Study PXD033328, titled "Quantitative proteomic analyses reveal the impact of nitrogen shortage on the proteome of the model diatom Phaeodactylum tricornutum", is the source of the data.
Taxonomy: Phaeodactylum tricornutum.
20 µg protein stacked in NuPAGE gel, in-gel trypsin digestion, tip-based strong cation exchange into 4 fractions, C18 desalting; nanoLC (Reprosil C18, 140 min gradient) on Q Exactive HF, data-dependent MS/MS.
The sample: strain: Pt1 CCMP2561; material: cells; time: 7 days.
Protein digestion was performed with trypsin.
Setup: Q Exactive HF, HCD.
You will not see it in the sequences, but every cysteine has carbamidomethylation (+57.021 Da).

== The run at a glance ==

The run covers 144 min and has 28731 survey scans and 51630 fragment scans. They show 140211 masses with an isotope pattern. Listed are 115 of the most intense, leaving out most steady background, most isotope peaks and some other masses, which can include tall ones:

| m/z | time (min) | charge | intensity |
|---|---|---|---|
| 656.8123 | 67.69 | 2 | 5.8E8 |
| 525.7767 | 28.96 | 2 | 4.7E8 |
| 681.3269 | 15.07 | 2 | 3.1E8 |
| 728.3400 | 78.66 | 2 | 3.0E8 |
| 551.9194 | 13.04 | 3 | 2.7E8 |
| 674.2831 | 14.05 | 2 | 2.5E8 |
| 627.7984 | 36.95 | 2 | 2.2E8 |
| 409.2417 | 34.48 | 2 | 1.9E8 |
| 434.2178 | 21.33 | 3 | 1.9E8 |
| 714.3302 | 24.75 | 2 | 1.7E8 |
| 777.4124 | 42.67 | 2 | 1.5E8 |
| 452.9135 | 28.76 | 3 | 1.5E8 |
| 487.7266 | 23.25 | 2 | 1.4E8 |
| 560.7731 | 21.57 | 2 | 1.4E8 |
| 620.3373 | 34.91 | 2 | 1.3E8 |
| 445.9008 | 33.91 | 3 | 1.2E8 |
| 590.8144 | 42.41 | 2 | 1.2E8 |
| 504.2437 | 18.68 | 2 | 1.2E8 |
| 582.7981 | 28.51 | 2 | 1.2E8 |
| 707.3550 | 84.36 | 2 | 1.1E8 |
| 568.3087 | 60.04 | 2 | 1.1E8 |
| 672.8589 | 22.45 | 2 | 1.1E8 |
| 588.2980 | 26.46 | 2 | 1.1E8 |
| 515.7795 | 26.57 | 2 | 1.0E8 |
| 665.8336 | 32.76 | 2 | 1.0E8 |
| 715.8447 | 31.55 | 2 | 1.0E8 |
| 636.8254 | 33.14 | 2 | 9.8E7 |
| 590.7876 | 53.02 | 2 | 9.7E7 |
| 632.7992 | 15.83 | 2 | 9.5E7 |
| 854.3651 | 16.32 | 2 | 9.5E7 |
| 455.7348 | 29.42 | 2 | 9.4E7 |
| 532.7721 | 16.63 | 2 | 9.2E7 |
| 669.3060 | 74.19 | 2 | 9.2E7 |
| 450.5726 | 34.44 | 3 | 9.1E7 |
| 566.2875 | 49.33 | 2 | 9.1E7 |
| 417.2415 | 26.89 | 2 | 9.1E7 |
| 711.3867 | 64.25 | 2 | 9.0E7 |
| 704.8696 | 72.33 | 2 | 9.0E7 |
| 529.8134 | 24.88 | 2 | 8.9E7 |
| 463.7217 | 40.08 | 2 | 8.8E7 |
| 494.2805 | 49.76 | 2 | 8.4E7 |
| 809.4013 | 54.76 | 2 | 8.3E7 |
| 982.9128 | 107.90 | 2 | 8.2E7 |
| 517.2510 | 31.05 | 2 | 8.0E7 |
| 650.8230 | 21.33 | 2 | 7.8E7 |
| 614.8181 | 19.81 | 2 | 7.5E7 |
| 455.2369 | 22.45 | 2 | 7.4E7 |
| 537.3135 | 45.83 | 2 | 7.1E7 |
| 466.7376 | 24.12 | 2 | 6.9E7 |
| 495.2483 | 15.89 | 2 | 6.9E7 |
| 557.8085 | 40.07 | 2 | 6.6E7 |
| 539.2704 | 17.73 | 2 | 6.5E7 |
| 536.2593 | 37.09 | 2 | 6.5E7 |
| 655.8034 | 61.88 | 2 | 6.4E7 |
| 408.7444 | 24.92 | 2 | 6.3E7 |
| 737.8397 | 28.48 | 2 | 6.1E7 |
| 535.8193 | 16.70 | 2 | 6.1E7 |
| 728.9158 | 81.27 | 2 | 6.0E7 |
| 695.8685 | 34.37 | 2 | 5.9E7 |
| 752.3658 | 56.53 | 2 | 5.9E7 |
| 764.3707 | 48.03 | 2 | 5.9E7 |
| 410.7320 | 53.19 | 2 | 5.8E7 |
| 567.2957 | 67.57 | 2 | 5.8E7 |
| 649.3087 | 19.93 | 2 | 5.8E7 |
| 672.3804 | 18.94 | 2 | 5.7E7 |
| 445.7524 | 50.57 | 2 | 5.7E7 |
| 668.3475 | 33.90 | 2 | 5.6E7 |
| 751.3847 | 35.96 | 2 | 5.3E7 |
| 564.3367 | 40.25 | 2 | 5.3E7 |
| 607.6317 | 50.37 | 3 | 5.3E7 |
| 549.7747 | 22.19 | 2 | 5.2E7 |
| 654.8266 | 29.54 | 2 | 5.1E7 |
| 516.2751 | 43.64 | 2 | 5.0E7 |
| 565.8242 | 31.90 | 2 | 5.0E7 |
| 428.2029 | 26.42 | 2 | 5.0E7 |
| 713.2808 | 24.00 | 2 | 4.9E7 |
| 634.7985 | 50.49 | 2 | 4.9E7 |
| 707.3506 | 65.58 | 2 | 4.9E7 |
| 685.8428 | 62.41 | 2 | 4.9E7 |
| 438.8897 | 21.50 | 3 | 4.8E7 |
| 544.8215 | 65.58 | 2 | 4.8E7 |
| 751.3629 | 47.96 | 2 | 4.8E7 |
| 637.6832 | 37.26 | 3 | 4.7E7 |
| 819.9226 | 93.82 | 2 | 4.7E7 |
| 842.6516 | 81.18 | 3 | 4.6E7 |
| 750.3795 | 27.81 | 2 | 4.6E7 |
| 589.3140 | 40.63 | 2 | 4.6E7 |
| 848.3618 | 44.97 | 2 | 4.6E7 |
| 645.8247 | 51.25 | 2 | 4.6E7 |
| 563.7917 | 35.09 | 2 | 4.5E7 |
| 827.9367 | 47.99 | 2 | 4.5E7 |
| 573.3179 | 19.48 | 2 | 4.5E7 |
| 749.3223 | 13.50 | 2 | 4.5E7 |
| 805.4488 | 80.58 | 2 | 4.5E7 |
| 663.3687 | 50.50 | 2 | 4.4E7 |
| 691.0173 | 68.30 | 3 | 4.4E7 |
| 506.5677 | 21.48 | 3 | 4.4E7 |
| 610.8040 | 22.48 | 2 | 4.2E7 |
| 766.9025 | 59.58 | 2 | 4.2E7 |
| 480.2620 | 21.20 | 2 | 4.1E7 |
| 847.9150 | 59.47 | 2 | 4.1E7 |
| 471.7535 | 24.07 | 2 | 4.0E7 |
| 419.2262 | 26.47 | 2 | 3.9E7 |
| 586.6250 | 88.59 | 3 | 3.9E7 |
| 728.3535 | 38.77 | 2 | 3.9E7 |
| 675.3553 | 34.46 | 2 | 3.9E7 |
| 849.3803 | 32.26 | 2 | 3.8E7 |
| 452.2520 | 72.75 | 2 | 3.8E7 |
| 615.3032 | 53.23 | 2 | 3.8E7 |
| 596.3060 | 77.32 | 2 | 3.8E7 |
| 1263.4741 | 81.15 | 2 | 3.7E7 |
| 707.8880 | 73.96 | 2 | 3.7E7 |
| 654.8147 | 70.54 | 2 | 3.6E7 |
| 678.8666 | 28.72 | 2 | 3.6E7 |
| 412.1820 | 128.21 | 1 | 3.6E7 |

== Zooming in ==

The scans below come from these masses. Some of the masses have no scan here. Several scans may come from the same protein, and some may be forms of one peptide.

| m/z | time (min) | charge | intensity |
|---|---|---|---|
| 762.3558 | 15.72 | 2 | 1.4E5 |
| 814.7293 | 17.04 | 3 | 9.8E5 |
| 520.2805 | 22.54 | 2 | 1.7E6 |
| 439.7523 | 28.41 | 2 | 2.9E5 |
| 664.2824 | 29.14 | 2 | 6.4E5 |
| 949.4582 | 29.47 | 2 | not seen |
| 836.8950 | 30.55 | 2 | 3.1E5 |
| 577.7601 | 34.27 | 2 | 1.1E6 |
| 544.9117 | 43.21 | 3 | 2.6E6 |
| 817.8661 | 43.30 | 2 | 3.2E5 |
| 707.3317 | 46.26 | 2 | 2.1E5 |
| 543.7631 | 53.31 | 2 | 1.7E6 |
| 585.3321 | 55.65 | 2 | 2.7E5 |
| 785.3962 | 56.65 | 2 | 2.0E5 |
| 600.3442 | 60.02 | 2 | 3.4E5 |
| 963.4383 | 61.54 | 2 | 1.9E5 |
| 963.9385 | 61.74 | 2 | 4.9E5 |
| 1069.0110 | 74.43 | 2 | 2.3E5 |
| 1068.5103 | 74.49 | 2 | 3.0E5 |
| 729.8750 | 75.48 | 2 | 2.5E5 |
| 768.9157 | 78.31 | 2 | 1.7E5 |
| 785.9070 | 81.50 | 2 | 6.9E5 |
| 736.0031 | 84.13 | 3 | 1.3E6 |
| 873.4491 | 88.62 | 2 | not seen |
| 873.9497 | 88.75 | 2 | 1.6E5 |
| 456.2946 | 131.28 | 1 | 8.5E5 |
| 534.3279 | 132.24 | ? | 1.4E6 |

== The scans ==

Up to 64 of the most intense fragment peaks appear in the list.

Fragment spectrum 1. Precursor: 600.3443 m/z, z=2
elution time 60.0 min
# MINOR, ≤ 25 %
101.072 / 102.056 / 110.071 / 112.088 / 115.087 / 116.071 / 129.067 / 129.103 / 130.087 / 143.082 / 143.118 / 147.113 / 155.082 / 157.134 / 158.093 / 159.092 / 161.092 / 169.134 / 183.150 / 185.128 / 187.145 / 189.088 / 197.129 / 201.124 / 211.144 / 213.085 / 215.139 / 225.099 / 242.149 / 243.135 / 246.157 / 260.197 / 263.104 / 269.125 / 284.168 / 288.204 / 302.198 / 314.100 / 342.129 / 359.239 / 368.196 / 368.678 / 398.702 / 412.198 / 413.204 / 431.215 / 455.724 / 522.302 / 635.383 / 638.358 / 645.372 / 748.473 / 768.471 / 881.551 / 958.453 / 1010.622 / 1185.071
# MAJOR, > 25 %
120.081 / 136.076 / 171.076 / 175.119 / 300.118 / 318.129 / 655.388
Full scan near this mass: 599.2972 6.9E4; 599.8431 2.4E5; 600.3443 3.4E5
Ranked matches:
* STELIPGNVLR picked at isotope +1, 99%
Source protein: Carbohydrate kinase PfkB domain-containing protein (PTTT1_LOCUS51818, A0A8J9TZ84)
Identified fragments:
102.056,imm(E)
112.088,imm(R-NH3)
155.082,int PG
158.093,y1-NH3
161.092,a2
171.076,b2-H2O
175.119,y1
183.150,int IP-CO
189.088,b2
211.144,int IP
215.139,int EL-CO
243.135,int EL
269.125,int PGN
288.204,y2
300.118,b3-H2O
318.129,b3
413.204,b4-H2O
431.215,b4
638.358,y6-NH3
655.388,y6
768.471,y7
881.551,y8

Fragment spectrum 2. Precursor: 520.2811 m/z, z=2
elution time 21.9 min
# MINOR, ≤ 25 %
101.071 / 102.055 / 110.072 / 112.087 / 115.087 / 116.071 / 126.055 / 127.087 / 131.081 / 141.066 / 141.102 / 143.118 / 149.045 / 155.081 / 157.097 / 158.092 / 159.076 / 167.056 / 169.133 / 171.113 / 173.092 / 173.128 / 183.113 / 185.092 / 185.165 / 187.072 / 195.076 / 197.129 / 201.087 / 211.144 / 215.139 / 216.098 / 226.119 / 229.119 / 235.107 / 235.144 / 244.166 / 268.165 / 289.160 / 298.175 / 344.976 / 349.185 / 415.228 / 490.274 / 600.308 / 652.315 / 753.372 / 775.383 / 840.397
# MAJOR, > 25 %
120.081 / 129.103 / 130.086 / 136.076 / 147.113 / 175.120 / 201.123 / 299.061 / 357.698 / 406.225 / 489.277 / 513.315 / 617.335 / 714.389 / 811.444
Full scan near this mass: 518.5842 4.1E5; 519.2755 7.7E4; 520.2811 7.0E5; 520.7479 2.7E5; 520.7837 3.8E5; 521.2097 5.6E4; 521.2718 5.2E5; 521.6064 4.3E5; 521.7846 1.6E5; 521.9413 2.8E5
Ranked matches:
* DLPPQSIGGR, 99%
Source protein: Uncharacterized protein (PHATRDRAFT_23687, B7GCP8)
Identified fragments:
101.071,imm(Q)
112.087,imm(R-NH3)
143.118,int IG-CO
158.092,y1-NH3
171.113,int IG
175.120,y1
201.123,a2
211.144,int LP
216.098,int QS
226.119,int PQ
229.119,b2
289.160,y3
298.175,a3
349.185,y7-NH3++
357.698,y7++
406.225,y8++
489.277,y5
600.308,y6-NH3
617.335,y6
714.389,y7
811.444,y8

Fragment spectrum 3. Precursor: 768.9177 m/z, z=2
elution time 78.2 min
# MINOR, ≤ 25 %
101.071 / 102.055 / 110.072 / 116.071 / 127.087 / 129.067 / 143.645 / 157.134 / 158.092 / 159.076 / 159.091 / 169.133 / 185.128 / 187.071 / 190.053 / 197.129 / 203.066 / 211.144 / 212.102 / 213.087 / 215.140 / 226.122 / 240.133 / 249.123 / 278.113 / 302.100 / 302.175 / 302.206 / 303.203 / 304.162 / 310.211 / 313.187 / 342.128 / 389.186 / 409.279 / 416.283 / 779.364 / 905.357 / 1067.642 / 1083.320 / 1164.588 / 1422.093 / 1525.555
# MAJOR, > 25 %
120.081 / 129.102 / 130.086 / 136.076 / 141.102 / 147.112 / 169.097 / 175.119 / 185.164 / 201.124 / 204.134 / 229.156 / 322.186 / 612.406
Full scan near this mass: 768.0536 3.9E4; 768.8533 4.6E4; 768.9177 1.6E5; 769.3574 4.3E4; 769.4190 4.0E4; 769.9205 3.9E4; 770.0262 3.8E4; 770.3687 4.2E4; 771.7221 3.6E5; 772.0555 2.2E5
Ranked matches:
* GEDPAAGDVLPVLVGK, 99%
Source protein: Uncharacterized protein (PHATRDRAFT_49509, B7GAU8)
Identified fragments:
102.055,imm(E)
129.102,y1-H2O
130.086,y1-NH3
147.112,y1
159.076,a2
187.071,b2
204.134,y2
240.133,int PAA
302.100,b3
303.203,y3
310.211,int VLP
342.128,int EDP
409.279,int VLPV
416.283,y4
612.406,y6
1067.642,y11

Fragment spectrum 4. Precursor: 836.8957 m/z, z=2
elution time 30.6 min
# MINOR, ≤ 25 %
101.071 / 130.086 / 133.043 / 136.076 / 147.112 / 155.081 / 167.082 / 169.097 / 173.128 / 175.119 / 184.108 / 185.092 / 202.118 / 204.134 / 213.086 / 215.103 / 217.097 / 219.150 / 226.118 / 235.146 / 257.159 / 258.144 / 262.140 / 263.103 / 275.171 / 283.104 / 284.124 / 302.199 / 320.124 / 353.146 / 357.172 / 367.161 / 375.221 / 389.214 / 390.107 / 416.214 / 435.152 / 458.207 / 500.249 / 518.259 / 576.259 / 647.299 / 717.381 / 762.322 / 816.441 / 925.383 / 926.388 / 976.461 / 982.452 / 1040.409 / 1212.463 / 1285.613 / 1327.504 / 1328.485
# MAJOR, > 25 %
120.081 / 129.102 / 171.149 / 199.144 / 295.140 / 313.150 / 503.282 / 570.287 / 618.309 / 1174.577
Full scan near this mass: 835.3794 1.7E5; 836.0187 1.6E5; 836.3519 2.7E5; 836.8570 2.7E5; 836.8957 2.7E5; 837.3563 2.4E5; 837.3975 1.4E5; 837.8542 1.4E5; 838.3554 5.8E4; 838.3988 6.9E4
Ranked matches:
* ADPSQPTCVVN(+0.98)GALDK, 99%
Source protein: DUF1995 domain-containing protein (PTTT1_LOCUS42469, A0A8J9TCQ9)
Identified fragments:
101.071,imm(Q)
129.102,y1-H2O
130.086,y1-NH3
133.043,imm(C(cam))
147.112,y1
262.140,y2
284.124,b3
295.140,int PSQ-H2O
313.150,int PSQ
353.146,b4-H2O
375.221,y3
458.207,int PTCV
503.282,y5
618.309,y6
717.381,y7
816.441,y8
1174.577,y11
1285.613,y12-NH3

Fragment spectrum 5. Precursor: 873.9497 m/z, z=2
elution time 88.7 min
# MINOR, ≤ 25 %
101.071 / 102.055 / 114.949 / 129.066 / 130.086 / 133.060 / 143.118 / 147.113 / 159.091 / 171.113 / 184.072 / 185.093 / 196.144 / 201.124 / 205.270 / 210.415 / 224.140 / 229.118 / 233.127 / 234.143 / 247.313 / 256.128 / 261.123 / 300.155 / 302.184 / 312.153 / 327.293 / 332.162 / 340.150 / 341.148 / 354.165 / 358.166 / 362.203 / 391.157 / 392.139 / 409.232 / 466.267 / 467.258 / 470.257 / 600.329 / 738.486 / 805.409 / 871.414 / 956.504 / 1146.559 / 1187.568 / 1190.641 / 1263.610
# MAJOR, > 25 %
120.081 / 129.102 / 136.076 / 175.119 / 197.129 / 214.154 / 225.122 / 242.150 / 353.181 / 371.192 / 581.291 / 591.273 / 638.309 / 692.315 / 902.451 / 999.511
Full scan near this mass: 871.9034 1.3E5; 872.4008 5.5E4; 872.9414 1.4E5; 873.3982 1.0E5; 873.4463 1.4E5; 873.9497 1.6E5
Ranked matches:
* QLEIDFPPLTGGDQSK picked at isotope +2, 99%
Source protein: DUF1995 domain-containing protein (PTTT1_LOCUS42469, A0A8J9TCQ9)
Identified fragments:
101.071,a1
102.055,imm(E)
120.081,imm(F)
129.102,y1-H2O
130.086,y1-NH3
147.113,y1
201.124,int ID-CO
214.154,a2
224.140,b2-H2O
225.122,b2-NH3
229.118,int ID
234.143,y2
242.150,b2
353.181,b3-H2O
354.165,b3-NH3
362.203,y3
371.192,b3
466.267,b4-H2O
581.291,b5-H2O
591.273,y6
692.315,y7
805.409,y8
902.451,y9
999.511,y10

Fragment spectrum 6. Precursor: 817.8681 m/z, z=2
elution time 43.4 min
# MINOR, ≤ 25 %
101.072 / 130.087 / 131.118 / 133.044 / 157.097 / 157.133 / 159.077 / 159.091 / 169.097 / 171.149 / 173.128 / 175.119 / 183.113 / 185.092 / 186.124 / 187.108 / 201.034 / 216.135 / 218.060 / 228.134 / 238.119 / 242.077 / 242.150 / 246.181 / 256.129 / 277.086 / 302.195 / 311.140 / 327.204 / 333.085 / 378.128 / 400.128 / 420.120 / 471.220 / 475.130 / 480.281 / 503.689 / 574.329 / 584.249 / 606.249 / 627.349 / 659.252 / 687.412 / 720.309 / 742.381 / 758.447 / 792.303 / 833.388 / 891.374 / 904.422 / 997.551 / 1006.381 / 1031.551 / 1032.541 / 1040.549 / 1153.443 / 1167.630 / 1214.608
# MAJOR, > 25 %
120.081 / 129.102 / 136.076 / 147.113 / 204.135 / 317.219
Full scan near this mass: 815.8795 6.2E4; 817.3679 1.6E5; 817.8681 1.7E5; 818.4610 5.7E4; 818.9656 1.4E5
Ranked matches:
* GCDSKEDVDFYLGK picked at isotope +2, 99%
Source protein: Uncharacterized protein (PHATRDRAFT_23687, B7GCP8)
Identified fragments:
120.081,imm(F)
129.102,y1-H2O
130.087,y1-NH3
133.044,imm(C(cam))
136.076,imm(Y)
147.113,y1
186.124,y2-H2O
187.108,y2-NH3
204.135,y2
216.135,int SK
218.060,b2
311.140,int FY
317.219,y3
333.085,b3
420.120,b4
480.281,y4
503.689,b9++
627.349,y5
659.252,b6-H2O
742.381,y6
1006.381,b9
1153.443,b10

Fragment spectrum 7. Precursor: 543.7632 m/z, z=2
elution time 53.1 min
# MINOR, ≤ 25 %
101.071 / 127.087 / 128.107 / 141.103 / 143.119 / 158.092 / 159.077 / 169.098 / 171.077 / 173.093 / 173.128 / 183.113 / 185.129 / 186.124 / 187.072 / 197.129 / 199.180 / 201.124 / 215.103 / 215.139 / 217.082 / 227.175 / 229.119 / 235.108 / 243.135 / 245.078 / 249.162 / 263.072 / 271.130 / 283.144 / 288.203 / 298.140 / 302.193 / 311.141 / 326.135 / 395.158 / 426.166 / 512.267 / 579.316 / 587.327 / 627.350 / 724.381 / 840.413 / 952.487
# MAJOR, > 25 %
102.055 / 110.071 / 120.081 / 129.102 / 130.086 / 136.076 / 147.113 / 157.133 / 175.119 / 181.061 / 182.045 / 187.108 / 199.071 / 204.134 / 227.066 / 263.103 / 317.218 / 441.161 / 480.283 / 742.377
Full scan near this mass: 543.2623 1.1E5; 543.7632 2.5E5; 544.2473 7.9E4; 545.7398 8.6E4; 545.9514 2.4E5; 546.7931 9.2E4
Ranked matches:
* EDVDFYLGK picked at isotope +1, 99%
Source protein: Uncharacterized protein (PHATRDRAFT_23687, B7GCP8)
Identified fragments:
102.055,a1
120.081,imm(F)
129.102,y1-H2O
130.086,y1-NH3
136.076,imm(Y)
147.113,y1
186.124,y2-H2O
187.108,y2-NH3
204.134,y2
215.103,int DV
217.082,a2
227.066,b2-H2O
235.108,int DF-CO
245.078,b2
263.103,int DF
283.144,int FY-CO
311.141,int FY
317.218,y3
326.135,b3-H2O
426.166,int DFY
441.161,b4-H2O
480.283,y4
627.350,y5
742.377,y6

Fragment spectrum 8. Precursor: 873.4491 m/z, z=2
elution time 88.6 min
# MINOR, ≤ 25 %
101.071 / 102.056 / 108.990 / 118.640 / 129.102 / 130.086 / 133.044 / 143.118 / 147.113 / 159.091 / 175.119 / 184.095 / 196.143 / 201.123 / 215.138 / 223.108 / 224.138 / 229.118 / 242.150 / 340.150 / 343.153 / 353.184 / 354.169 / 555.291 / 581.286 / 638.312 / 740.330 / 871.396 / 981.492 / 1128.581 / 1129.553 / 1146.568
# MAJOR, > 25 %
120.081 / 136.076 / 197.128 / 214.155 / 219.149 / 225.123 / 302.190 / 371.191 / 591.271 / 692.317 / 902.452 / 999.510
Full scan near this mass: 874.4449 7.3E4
Ranked matches:
* QLEIDFPPLTGGDQSK picked at isotope +1, 90%
Source protein: DUF1995 domain-containing protein (PTTT1_LOCUS42469, A0A8J9TCQ9)
Identified fragments:
101.071,a1
102.056,imm(E)
120.081,imm(F)
129.102,y1-H2O
130.086,y1-NH3
147.113,y1
197.128,int LT-H2O
201.123,int ID-CO
214.155,a2
215.138,int LT
224.138,b2-H2O
225.123,b2-NH3
229.118,int ID
242.150,b2
353.184,b3-H2O
354.169,b3-NH3
371.191,b3
581.286,b5-H2O
591.271,y6
692.317,y7
902.452,y9
981.492,y10-H2O
999.510,y10
1128.581,y11-H2O
1129.553,y11-NH3
1146.568,y11

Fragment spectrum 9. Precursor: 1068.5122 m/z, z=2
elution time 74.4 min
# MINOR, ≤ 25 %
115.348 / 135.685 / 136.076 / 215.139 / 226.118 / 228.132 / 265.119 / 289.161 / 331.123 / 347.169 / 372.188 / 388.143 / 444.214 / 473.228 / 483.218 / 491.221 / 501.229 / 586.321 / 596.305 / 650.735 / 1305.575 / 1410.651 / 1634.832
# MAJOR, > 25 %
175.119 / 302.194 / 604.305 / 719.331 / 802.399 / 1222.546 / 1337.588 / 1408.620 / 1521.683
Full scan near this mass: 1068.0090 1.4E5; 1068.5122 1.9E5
Ranked matches:
* LTGGDGILADSSTLDDLGSGDR picked at isotope +1, 99%
Source protein: DUF1995 domain-containing protein (PTTT1_LOCUS42469, A0A8J9TCQ9)
Identified fragments:
175.119,y1
215.139,b2
331.123,int TGGD
347.169,y3
444.214,b5
483.218,b6-H2O
491.221,y5
501.229,b6
596.305,b7-H2O
604.305,y6
719.331,y7
1222.546,y12
1337.588,y13
1408.620,y14
1521.683,y15

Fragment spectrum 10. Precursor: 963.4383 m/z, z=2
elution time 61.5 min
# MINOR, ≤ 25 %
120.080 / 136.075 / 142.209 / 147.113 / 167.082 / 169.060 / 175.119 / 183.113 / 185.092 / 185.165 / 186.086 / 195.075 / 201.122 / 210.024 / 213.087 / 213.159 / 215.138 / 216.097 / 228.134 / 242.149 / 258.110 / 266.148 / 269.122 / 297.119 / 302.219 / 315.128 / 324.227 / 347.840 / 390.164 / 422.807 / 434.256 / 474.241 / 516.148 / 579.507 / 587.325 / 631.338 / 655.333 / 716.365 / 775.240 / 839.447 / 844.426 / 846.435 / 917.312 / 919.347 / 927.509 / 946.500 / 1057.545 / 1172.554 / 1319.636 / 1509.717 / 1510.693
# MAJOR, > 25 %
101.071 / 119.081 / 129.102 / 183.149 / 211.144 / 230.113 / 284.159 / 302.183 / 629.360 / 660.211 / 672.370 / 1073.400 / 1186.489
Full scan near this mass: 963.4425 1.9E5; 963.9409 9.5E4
Ranked matches:
* TQFDDFDNVQELNANR, 90%
Source protein: DUF1995 domain-containing protein (PTTT1_LOCUS42469, A0A8J9TCQ9)
Identified fragments:
101.071,imm(Q)
120.080,imm(F)
175.119,y1
213.087,b2-NH3
230.113,b2
474.241,y4
587.325,y5
716.365,y6
844.426,y7
1057.545,y9
1172.554,y10
1319.636,y11

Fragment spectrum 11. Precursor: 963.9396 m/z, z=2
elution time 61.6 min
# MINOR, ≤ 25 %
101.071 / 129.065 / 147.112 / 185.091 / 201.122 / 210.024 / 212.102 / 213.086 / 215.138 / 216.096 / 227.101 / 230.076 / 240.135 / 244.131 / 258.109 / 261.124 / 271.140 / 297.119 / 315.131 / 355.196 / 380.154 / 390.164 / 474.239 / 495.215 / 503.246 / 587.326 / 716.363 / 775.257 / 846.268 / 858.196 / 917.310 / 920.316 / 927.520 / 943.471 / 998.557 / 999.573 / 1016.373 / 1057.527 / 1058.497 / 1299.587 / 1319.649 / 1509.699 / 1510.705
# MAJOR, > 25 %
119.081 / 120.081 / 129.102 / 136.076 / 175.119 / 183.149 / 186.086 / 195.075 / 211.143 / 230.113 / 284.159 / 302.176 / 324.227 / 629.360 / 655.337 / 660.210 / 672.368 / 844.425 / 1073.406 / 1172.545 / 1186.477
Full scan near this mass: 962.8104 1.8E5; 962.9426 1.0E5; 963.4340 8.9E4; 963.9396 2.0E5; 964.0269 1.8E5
Ranked matches:
* TQFDDFDNVQELNANR picked at isotope +1, 99%
Source protein: DUF1995 domain-containing protein (PTTT1_LOCUS42469, A0A8J9TCQ9)
Identified fragments:
101.071,imm(Q)
120.081,imm(F)
175.119,y1
212.102,b2-H2O
213.086,b2-NH3
230.113,b2
474.239,y4
587.326,y5
716.363,y6
844.425,y7
1057.527,y9
1172.545,y10
1319.649,y11

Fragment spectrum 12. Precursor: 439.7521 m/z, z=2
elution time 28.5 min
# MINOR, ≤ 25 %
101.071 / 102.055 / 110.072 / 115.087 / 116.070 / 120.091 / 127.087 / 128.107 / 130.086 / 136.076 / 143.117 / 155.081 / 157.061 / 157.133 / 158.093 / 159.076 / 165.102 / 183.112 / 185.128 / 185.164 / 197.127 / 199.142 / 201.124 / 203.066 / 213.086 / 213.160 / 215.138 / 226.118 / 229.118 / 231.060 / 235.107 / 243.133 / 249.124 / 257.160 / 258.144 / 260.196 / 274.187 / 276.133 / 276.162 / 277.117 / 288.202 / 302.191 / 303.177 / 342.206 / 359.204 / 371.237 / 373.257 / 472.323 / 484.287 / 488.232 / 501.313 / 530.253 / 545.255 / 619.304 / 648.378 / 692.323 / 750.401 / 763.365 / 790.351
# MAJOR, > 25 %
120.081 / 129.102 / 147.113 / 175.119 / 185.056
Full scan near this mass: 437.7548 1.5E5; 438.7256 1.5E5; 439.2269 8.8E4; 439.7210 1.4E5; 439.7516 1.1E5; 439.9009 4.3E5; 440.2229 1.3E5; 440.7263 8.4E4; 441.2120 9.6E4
Ranked matches:
* KDDLFLK, 85%
Source protein: Nucleolar GTP-binding protein 2 (PHATRDRAFT_25133, B7FRR0)
Identified fragments:
120.081,imm(F)
129.102,y1-H2O
130.086,y1-NH3
147.113,y1
226.118,b2-H2O
260.196,y2
619.304,b5
750.401,y6

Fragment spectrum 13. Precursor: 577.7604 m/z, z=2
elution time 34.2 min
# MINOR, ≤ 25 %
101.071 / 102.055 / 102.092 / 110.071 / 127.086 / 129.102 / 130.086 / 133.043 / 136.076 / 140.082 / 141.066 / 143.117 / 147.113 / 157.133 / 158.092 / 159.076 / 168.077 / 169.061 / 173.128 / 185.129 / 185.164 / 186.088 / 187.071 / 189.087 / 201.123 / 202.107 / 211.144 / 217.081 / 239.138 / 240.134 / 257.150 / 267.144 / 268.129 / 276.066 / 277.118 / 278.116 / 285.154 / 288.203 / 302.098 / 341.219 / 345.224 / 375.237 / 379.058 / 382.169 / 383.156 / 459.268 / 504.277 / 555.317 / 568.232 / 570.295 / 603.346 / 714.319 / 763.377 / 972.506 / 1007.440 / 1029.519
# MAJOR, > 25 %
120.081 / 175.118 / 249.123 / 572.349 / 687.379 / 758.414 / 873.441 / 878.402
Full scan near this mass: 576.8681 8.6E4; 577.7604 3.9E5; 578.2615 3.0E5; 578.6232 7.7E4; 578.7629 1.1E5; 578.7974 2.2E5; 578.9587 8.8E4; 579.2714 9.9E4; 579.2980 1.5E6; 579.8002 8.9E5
Ranked matches:
* FEDCVESLR, 99%
Source protein: K Homology domain-containing protein (PHATRDRAFT_44729, B7FVF4)
Identified fragments:
102.055,imm(E)
120.081,imm(F)
133.043,imm(C(cam))
158.092,y1-NH3
175.118,y1
249.123,a2
277.118,b2
288.203,y2
375.237,y3
504.277,y4
603.346,y5
763.377,y6
878.402,y7
1007.440,y8

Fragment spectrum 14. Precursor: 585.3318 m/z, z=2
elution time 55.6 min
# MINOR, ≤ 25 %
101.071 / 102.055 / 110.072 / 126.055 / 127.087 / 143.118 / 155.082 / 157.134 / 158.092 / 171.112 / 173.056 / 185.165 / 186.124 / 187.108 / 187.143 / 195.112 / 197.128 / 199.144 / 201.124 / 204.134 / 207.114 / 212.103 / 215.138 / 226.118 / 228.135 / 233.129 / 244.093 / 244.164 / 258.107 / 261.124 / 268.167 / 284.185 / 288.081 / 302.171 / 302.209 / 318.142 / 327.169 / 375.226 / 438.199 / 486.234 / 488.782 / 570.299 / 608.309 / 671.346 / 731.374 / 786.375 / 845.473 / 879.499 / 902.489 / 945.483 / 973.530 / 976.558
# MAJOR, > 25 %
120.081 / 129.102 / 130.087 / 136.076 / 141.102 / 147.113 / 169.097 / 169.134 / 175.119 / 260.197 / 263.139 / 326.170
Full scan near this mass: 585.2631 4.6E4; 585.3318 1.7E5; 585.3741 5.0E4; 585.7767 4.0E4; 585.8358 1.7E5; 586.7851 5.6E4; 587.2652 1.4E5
Ranked matches:
* VPAGPYPIDLK, 99%
Source protein: Uncharacterized protein (PHATRDRAFT_49509, B7GAU8)
Identified fragments:
129.102,y1-H2O
130.087,y1-NH3
136.076,imm(Y)
147.113,y1
169.134,a2
197.128,b2
226.118,int PAG
260.197,y2
268.167,b3
318.142,int GPY
326.170,int PID
375.226,y3
486.234,int PAGPY
845.473,y7
902.489,y8
973.530,y9

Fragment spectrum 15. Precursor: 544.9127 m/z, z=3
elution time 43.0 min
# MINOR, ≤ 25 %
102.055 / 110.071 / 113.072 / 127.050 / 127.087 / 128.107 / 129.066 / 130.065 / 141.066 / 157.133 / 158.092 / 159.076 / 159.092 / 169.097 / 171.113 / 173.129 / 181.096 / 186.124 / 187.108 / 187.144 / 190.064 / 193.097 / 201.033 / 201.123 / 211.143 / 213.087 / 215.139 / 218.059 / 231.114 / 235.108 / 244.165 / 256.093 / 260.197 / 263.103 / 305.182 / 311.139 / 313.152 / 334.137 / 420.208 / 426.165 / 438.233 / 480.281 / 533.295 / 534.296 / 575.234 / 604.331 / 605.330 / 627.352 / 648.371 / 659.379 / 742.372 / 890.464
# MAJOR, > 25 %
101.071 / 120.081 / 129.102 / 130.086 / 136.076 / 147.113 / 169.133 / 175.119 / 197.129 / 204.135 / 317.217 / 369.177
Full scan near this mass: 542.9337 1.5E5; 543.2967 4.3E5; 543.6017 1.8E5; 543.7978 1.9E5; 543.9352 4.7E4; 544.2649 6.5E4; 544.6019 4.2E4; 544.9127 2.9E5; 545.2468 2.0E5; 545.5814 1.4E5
Ranked matches:
* GCDSKEDVDFYLGK, 99%
Source protein: Uncharacterized protein (PHATRDRAFT_23687, B7GCP8)
Identified fragments:
102.055,imm(E)
120.081,imm(F)
129.102,y1-H2O
130.086,y1-NH3
136.076,imm(Y)
147.113,y1
186.124,y2-H2O
187.108,y2-NH3
190.064,a2
204.135,y2
218.059,b2
317.217,y3
426.165,int DFY
480.281,y4
627.352,y5
742.372,y6

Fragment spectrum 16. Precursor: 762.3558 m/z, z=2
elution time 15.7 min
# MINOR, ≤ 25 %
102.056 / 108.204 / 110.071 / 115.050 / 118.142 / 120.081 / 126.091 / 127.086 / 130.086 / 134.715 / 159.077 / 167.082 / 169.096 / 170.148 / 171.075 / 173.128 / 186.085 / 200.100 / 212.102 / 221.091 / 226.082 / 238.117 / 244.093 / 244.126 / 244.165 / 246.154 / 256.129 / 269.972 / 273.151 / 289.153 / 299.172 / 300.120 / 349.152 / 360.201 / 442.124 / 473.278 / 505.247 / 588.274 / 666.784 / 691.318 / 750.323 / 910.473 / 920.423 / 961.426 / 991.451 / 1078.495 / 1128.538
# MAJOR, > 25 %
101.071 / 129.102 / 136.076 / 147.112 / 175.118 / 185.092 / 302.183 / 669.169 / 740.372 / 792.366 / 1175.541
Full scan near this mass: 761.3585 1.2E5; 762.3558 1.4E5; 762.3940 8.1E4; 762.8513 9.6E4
Ranked matches:
* YGQPSAQTGEACVR, 90%
Source protein: Uncharacterized protein (PHATRDRAFT_47223, B7G2W9)
Identified fragments:
101.071,imm(Q)
102.056,imm(E)
136.076,imm(Y)
175.118,y1
221.091,b2
238.117,int PSA-H2O
256.129,int PSA
349.152,b3
505.247,y4
588.274,y11++
691.318,y6
792.366,y7
920.423,y8
991.451,y9
1078.495,y10
1175.541,y11

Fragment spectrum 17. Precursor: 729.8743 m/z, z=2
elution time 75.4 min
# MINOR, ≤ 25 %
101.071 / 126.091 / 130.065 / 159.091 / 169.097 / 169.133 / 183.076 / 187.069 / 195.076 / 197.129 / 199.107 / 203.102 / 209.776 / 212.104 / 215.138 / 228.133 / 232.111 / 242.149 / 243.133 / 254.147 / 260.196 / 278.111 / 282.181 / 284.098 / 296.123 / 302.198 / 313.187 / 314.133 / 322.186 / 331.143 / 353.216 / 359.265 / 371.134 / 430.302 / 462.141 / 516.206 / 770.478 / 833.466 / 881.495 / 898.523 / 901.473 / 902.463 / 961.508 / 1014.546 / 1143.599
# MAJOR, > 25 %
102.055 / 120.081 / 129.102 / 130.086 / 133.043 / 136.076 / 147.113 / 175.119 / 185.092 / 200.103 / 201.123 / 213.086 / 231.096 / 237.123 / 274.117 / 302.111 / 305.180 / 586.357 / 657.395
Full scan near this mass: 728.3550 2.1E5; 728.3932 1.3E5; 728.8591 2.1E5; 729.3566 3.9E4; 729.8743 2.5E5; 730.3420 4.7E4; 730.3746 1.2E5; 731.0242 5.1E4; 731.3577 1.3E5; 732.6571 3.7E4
Ranked matches:
* DWCVQLAPAIASK, 99%
Source protein: DUF1995 domain-containing protein (PTTT1_LOCUS42469, A0A8J9TCQ9)
Identified fragments:
101.071,imm(Q)
129.102,y1-H2O
130.086,y1-NH3
133.043,imm(C(cam))
147.113,y1
159.091,imm(W)
274.117,a2
282.181,int LAP
284.098,b2-H2O
302.111,b2
305.180,y3
313.187,int QLA
353.216,int LAPA
462.141,b3
586.357,y6
657.395,y7
770.478,y8
881.495,y9-NH3
898.523,y9

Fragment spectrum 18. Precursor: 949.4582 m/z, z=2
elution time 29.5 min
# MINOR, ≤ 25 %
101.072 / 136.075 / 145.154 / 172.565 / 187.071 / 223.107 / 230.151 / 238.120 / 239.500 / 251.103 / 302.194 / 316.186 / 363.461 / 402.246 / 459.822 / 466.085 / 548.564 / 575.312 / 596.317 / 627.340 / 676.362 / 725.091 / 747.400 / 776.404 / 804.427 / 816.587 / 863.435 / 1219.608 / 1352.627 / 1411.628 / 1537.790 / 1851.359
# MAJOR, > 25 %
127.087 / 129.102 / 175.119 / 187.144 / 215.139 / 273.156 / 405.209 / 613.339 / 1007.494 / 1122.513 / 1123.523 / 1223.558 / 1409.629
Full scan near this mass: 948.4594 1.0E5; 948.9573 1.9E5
Ranked matches:
* SYNANQSSLQGATGLGGSGK picked at isotope +1, 85%
Source protein: K Homology domain-containing protein (PHATRDRAFT_44729, B7FVF4)
Identified fragments:
101.072,imm(Q)
129.102,y1-H2O
136.075,imm(Y)
223.107,a2
251.103,b2
273.156,y3-H2O
405.209,y5
575.312,y7
676.362,y8
747.400,y9
804.427,y10

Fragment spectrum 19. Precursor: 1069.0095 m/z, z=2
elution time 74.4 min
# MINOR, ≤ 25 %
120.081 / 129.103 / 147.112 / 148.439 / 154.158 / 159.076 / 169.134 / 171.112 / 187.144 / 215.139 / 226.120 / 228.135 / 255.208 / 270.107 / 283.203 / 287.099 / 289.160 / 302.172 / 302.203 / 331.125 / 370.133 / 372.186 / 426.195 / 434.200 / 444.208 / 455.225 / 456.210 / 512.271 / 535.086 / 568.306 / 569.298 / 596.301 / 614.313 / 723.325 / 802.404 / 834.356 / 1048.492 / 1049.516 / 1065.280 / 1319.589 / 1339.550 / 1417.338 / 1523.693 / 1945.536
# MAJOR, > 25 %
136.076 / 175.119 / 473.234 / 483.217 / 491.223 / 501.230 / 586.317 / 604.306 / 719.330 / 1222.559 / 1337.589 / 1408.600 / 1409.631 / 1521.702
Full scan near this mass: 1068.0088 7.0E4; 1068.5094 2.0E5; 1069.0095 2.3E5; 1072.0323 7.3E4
Ranked matches:
* LTGGDGILADSSTLDDLGSGDR picked at isotope +2, 99%
Source protein: DUF1995 domain-containing protein (PTTT1_LOCUS42469, A0A8J9TCQ9)
Identified fragments:
159.076,int TG
171.112,int GI
175.119,y1
187.144,a2
215.139,b2
287.099,int GGDG
302.172,int STL
331.125,int TGGD
426.195,b5-H2O
434.200,y4
444.208,b5
473.234,a6
483.217,b6-H2O
491.223,y5
501.230,b6
586.317,a7
596.301,b7-H2O
604.306,y6
614.313,b7
719.330,y7
834.356,y8
1048.492,y10
1222.559,y12
1337.589,y13
1408.600,y14
1521.702,y15

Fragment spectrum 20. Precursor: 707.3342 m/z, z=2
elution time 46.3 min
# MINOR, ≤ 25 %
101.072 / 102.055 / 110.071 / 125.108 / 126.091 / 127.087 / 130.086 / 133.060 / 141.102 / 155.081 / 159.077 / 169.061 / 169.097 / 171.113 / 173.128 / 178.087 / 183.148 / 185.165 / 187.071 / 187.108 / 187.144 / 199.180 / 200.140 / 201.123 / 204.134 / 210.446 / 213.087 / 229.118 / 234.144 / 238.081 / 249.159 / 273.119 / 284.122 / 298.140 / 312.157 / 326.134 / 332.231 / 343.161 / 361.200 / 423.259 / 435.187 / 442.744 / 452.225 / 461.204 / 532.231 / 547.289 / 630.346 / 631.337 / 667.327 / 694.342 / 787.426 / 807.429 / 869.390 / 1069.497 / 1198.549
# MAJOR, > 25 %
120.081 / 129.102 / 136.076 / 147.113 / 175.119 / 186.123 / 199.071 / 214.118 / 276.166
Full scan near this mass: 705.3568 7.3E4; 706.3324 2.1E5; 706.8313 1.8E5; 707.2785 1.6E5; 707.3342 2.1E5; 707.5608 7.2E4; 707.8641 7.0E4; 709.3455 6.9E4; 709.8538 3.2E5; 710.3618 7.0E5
Ranked matches:
* NVESLSDEDYLK picked at isotope +2, 99%
Source protein: Uncharacterized protein (PHATRDRAFT_49509, B7GAU8)
Identified fragments:
102.055,imm(E)
129.102,y1-H2O
130.086,y1-NH3
136.076,imm(Y)
147.113,y1
186.123,a2
214.118,b2
326.134,b3-NH3
343.161,b3
423.259,y3
667.327,y5
869.390,y7
1069.497,y9
1198.549,y10

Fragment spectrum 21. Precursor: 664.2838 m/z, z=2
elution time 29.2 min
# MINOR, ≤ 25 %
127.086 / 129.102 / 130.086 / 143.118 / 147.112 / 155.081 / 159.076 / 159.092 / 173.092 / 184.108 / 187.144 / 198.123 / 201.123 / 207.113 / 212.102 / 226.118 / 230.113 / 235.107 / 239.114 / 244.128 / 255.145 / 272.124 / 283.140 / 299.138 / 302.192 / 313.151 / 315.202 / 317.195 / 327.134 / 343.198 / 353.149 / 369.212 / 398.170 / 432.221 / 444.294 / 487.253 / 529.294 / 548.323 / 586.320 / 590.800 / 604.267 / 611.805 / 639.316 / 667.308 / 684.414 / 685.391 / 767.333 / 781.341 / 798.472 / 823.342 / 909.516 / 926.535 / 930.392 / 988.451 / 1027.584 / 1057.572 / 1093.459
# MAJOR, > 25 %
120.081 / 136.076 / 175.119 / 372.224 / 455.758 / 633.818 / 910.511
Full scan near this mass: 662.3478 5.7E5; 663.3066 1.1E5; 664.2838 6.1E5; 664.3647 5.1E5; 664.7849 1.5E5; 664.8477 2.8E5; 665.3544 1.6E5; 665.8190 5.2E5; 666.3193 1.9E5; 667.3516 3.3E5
Ranked matches:
* YAYYYGDDAAR, 99%
Source protein: K Homology domain-containing protein (PHATRDRAFT_44729, B7FVF4)
Identified fragments:
136.076,imm(Y)
175.119,y1
207.113,a2
235.107,b2
317.195,y3
398.170,b3
432.221,y4
604.267,y6
767.333,y7
930.392,y8
1093.459,y9

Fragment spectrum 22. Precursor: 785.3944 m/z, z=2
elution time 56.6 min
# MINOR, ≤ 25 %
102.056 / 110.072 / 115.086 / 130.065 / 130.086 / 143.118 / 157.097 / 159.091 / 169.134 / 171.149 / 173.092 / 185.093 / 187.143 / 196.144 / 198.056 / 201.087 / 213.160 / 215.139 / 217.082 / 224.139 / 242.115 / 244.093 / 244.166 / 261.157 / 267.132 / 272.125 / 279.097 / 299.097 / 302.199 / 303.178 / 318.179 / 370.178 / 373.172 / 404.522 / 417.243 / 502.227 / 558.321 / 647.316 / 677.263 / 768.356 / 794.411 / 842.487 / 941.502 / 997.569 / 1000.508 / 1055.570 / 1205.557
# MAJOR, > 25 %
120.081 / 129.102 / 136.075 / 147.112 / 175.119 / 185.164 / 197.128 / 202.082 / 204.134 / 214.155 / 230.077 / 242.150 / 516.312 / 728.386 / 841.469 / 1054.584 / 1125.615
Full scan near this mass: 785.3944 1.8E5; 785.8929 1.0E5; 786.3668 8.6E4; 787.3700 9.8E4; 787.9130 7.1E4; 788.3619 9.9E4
Ranked matches:
* SNNEAGGVLPDELVR, 99%
Source protein: Carbohydrate kinase PfkB domain-containing protein (PTTT1_LOCUS51818, A0A8J9TZ84)
Identified fragments:
102.056,imm(E)
175.119,y1
202.082,b2
299.097,b3-NH3
516.312,y4
728.386,y6
841.469,y7
997.569,y9
1054.584,y10
1125.615,y11

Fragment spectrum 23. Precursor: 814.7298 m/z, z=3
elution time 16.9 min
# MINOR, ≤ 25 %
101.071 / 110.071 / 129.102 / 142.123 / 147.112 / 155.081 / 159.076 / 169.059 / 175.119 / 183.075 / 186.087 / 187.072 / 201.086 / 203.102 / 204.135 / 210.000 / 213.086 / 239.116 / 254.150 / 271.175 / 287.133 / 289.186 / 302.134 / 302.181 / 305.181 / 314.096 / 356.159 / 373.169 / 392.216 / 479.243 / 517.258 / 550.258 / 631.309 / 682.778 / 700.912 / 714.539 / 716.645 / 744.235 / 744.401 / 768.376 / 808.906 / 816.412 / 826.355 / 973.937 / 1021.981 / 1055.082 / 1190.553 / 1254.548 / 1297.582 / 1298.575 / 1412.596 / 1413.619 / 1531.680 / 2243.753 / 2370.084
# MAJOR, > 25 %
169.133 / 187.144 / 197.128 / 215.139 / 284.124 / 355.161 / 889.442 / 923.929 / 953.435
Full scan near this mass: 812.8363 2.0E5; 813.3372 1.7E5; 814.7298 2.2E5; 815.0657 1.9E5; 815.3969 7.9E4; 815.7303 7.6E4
Ranked matches:
* LTGQPVPVTHDGTADANSTTSSTGK, 99%
Source protein: K Homology domain-containing protein (PHATRDRAFT_44729, B7FVF4)
Identified fragments:
101.071,imm(Q)
110.071,imm(H)
129.102,y1-H2O
147.112,y1
187.144,a2
197.128,b2-H2O
204.135,y2
215.139,b2
254.150,b3-H2O
287.133,int TGQ
305.181,y3
392.216,y4
479.243,y5
550.258,int PVTHD
768.376,y8
923.929,y19++
953.435,y10
1021.981,y21++
1297.582,y14
1298.575,y14 isotope
1412.596,y15
1531.680,y16-H2O

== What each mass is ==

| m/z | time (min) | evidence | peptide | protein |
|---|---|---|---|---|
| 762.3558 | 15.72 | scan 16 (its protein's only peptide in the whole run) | YGQPSAQTGEACVR | Uncharacterized protein (B7G2W9) (rests on one peptide) |
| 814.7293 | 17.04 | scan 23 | LTGQPVPVTHDGTADANSTTSSTGK | K Homology domain-containing protein (B7FVF4) |
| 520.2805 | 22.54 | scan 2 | DLPPQSIGGR | Uncharacterized protein (B7GCP8) |
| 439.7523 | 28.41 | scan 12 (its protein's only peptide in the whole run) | KDDLFLK | Nucleolar GTP-binding protein 2 (B7FRR0) (rests on one peptide) |
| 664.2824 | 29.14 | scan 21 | YAYYYGDDAAR | K Homology domain-containing protein (B7FVF4) |
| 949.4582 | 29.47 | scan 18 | SYNANQSSLQGATGLGGSGK picked at isotope +1 | K Homology domain-containing protein (B7FVF4) |
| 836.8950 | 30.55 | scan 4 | ADPSQPTCVVN(+0.98)GALDK | DUF1995 domain-containing protein (A0A8J9TCQ9) |
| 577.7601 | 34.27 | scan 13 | FEDCVESLR | K Homology domain-containing protein (B7FVF4) |
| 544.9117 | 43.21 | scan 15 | GCDSKEDVDFYLGK | Uncharacterized protein (B7GCP8) |
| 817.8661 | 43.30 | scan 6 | GCDSKEDVDFYLGK picked at isotope +2 | Uncharacterized protein (B7GCP8) |
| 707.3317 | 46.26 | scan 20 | NVESLSDEDYLK picked at isotope +2 | Uncharacterized protein (B7GAU8) |
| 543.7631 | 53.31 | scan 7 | EDVDFYLGK picked at isotope +1 | Uncharacterized protein (B7GCP8) |
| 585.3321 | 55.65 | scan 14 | VPAGPYPIDLK | Uncharacterized protein (B7GAU8) |
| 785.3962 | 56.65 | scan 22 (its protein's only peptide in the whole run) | SNNEAGGVLPDELVR | Carbohydrate kinase PfkB domain-containing protein (A0A8J9TZ84) (rests on one peptide) |
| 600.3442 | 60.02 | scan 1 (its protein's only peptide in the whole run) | STELIPGNVLR picked at isotope +1 | Carbohydrate kinase PfkB domain-containing protein (A0A8J9TZ84) (rests on one peptide) |
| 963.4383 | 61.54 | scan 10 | TQFDDFDNVQELNANR | DUF1995 domain-containing protein (A0A8J9TCQ9) |
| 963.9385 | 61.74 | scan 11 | TQFDDFDNVQELNANR picked at isotope +1 | DUF1995 domain-containing protein (A0A8J9TCQ9) |
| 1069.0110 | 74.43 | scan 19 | LTGGDGILADSSTLDDLGSGDR picked at isotope +2 | DUF1995 domain-containing protein (A0A8J9TCQ9) |
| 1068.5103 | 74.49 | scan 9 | LTGGDGILADSSTLDDLGSGDR picked at isotope +1 | DUF1995 domain-containing protein (A0A8J9TCQ9) |
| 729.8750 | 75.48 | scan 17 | DWCVQLAPAIASK | DUF1995 domain-containing protein (A0A8J9TCQ9) |
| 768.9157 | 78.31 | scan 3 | GEDPAAGDVLPVLVGK | Uncharacterized protein (B7GAU8) |
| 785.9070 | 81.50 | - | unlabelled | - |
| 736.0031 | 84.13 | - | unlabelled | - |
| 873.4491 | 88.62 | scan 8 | QLEIDFPPLTGGDQSK picked at isotope +1 | DUF1995 domain-containing protein (A0A8J9TCQ9) |
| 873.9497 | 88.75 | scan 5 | QLEIDFPPLTGGDQSK picked at isotope +2 | DUF1995 domain-containing protein (A0A8J9TCQ9) |
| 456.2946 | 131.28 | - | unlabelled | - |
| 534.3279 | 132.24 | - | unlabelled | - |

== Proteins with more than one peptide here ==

- Scans 1 and 22: 2 peptides of Carbohydrate kinase PfkB domain-containing protein (PTTT1_LOCUS51818, A0A8J9TZ84). These scans cover residues 30-40 and 219-233 of its 400 residues.
- Scans 2, 6, 7 and 15: 3 peptides of Uncharacterized protein (PHATRDRAFT_23687, B7GCP8). These scans cover residues 37-50 and 87-96 of its 106 residues.
- Scans 3, 14 and 20: 3 peptides of Uncharacterized protein (PHATRDRAFT_49509, B7GAU8). These scans cover residues 87-102, 535-545 and 557-568 of its 786 residues.
- Scans 4, 5, 8, 9, 10, 11, 17 and 19: 5 peptides of DUF1995 domain-containing protein (PTTT1_LOCUS42469, A0A8J9TCQ9). These scans cover residues 90-134, 197-218 and 243-258 of its 356 residues.
- Scans 13, 18, 21 and 23: 4 peptides of K Homology domain-containing protein (PHATRDRAFT_44729, B7FVF4). These scans cover residues 23-47, 122-130, 326-345 and 614-624 of its 699 residues.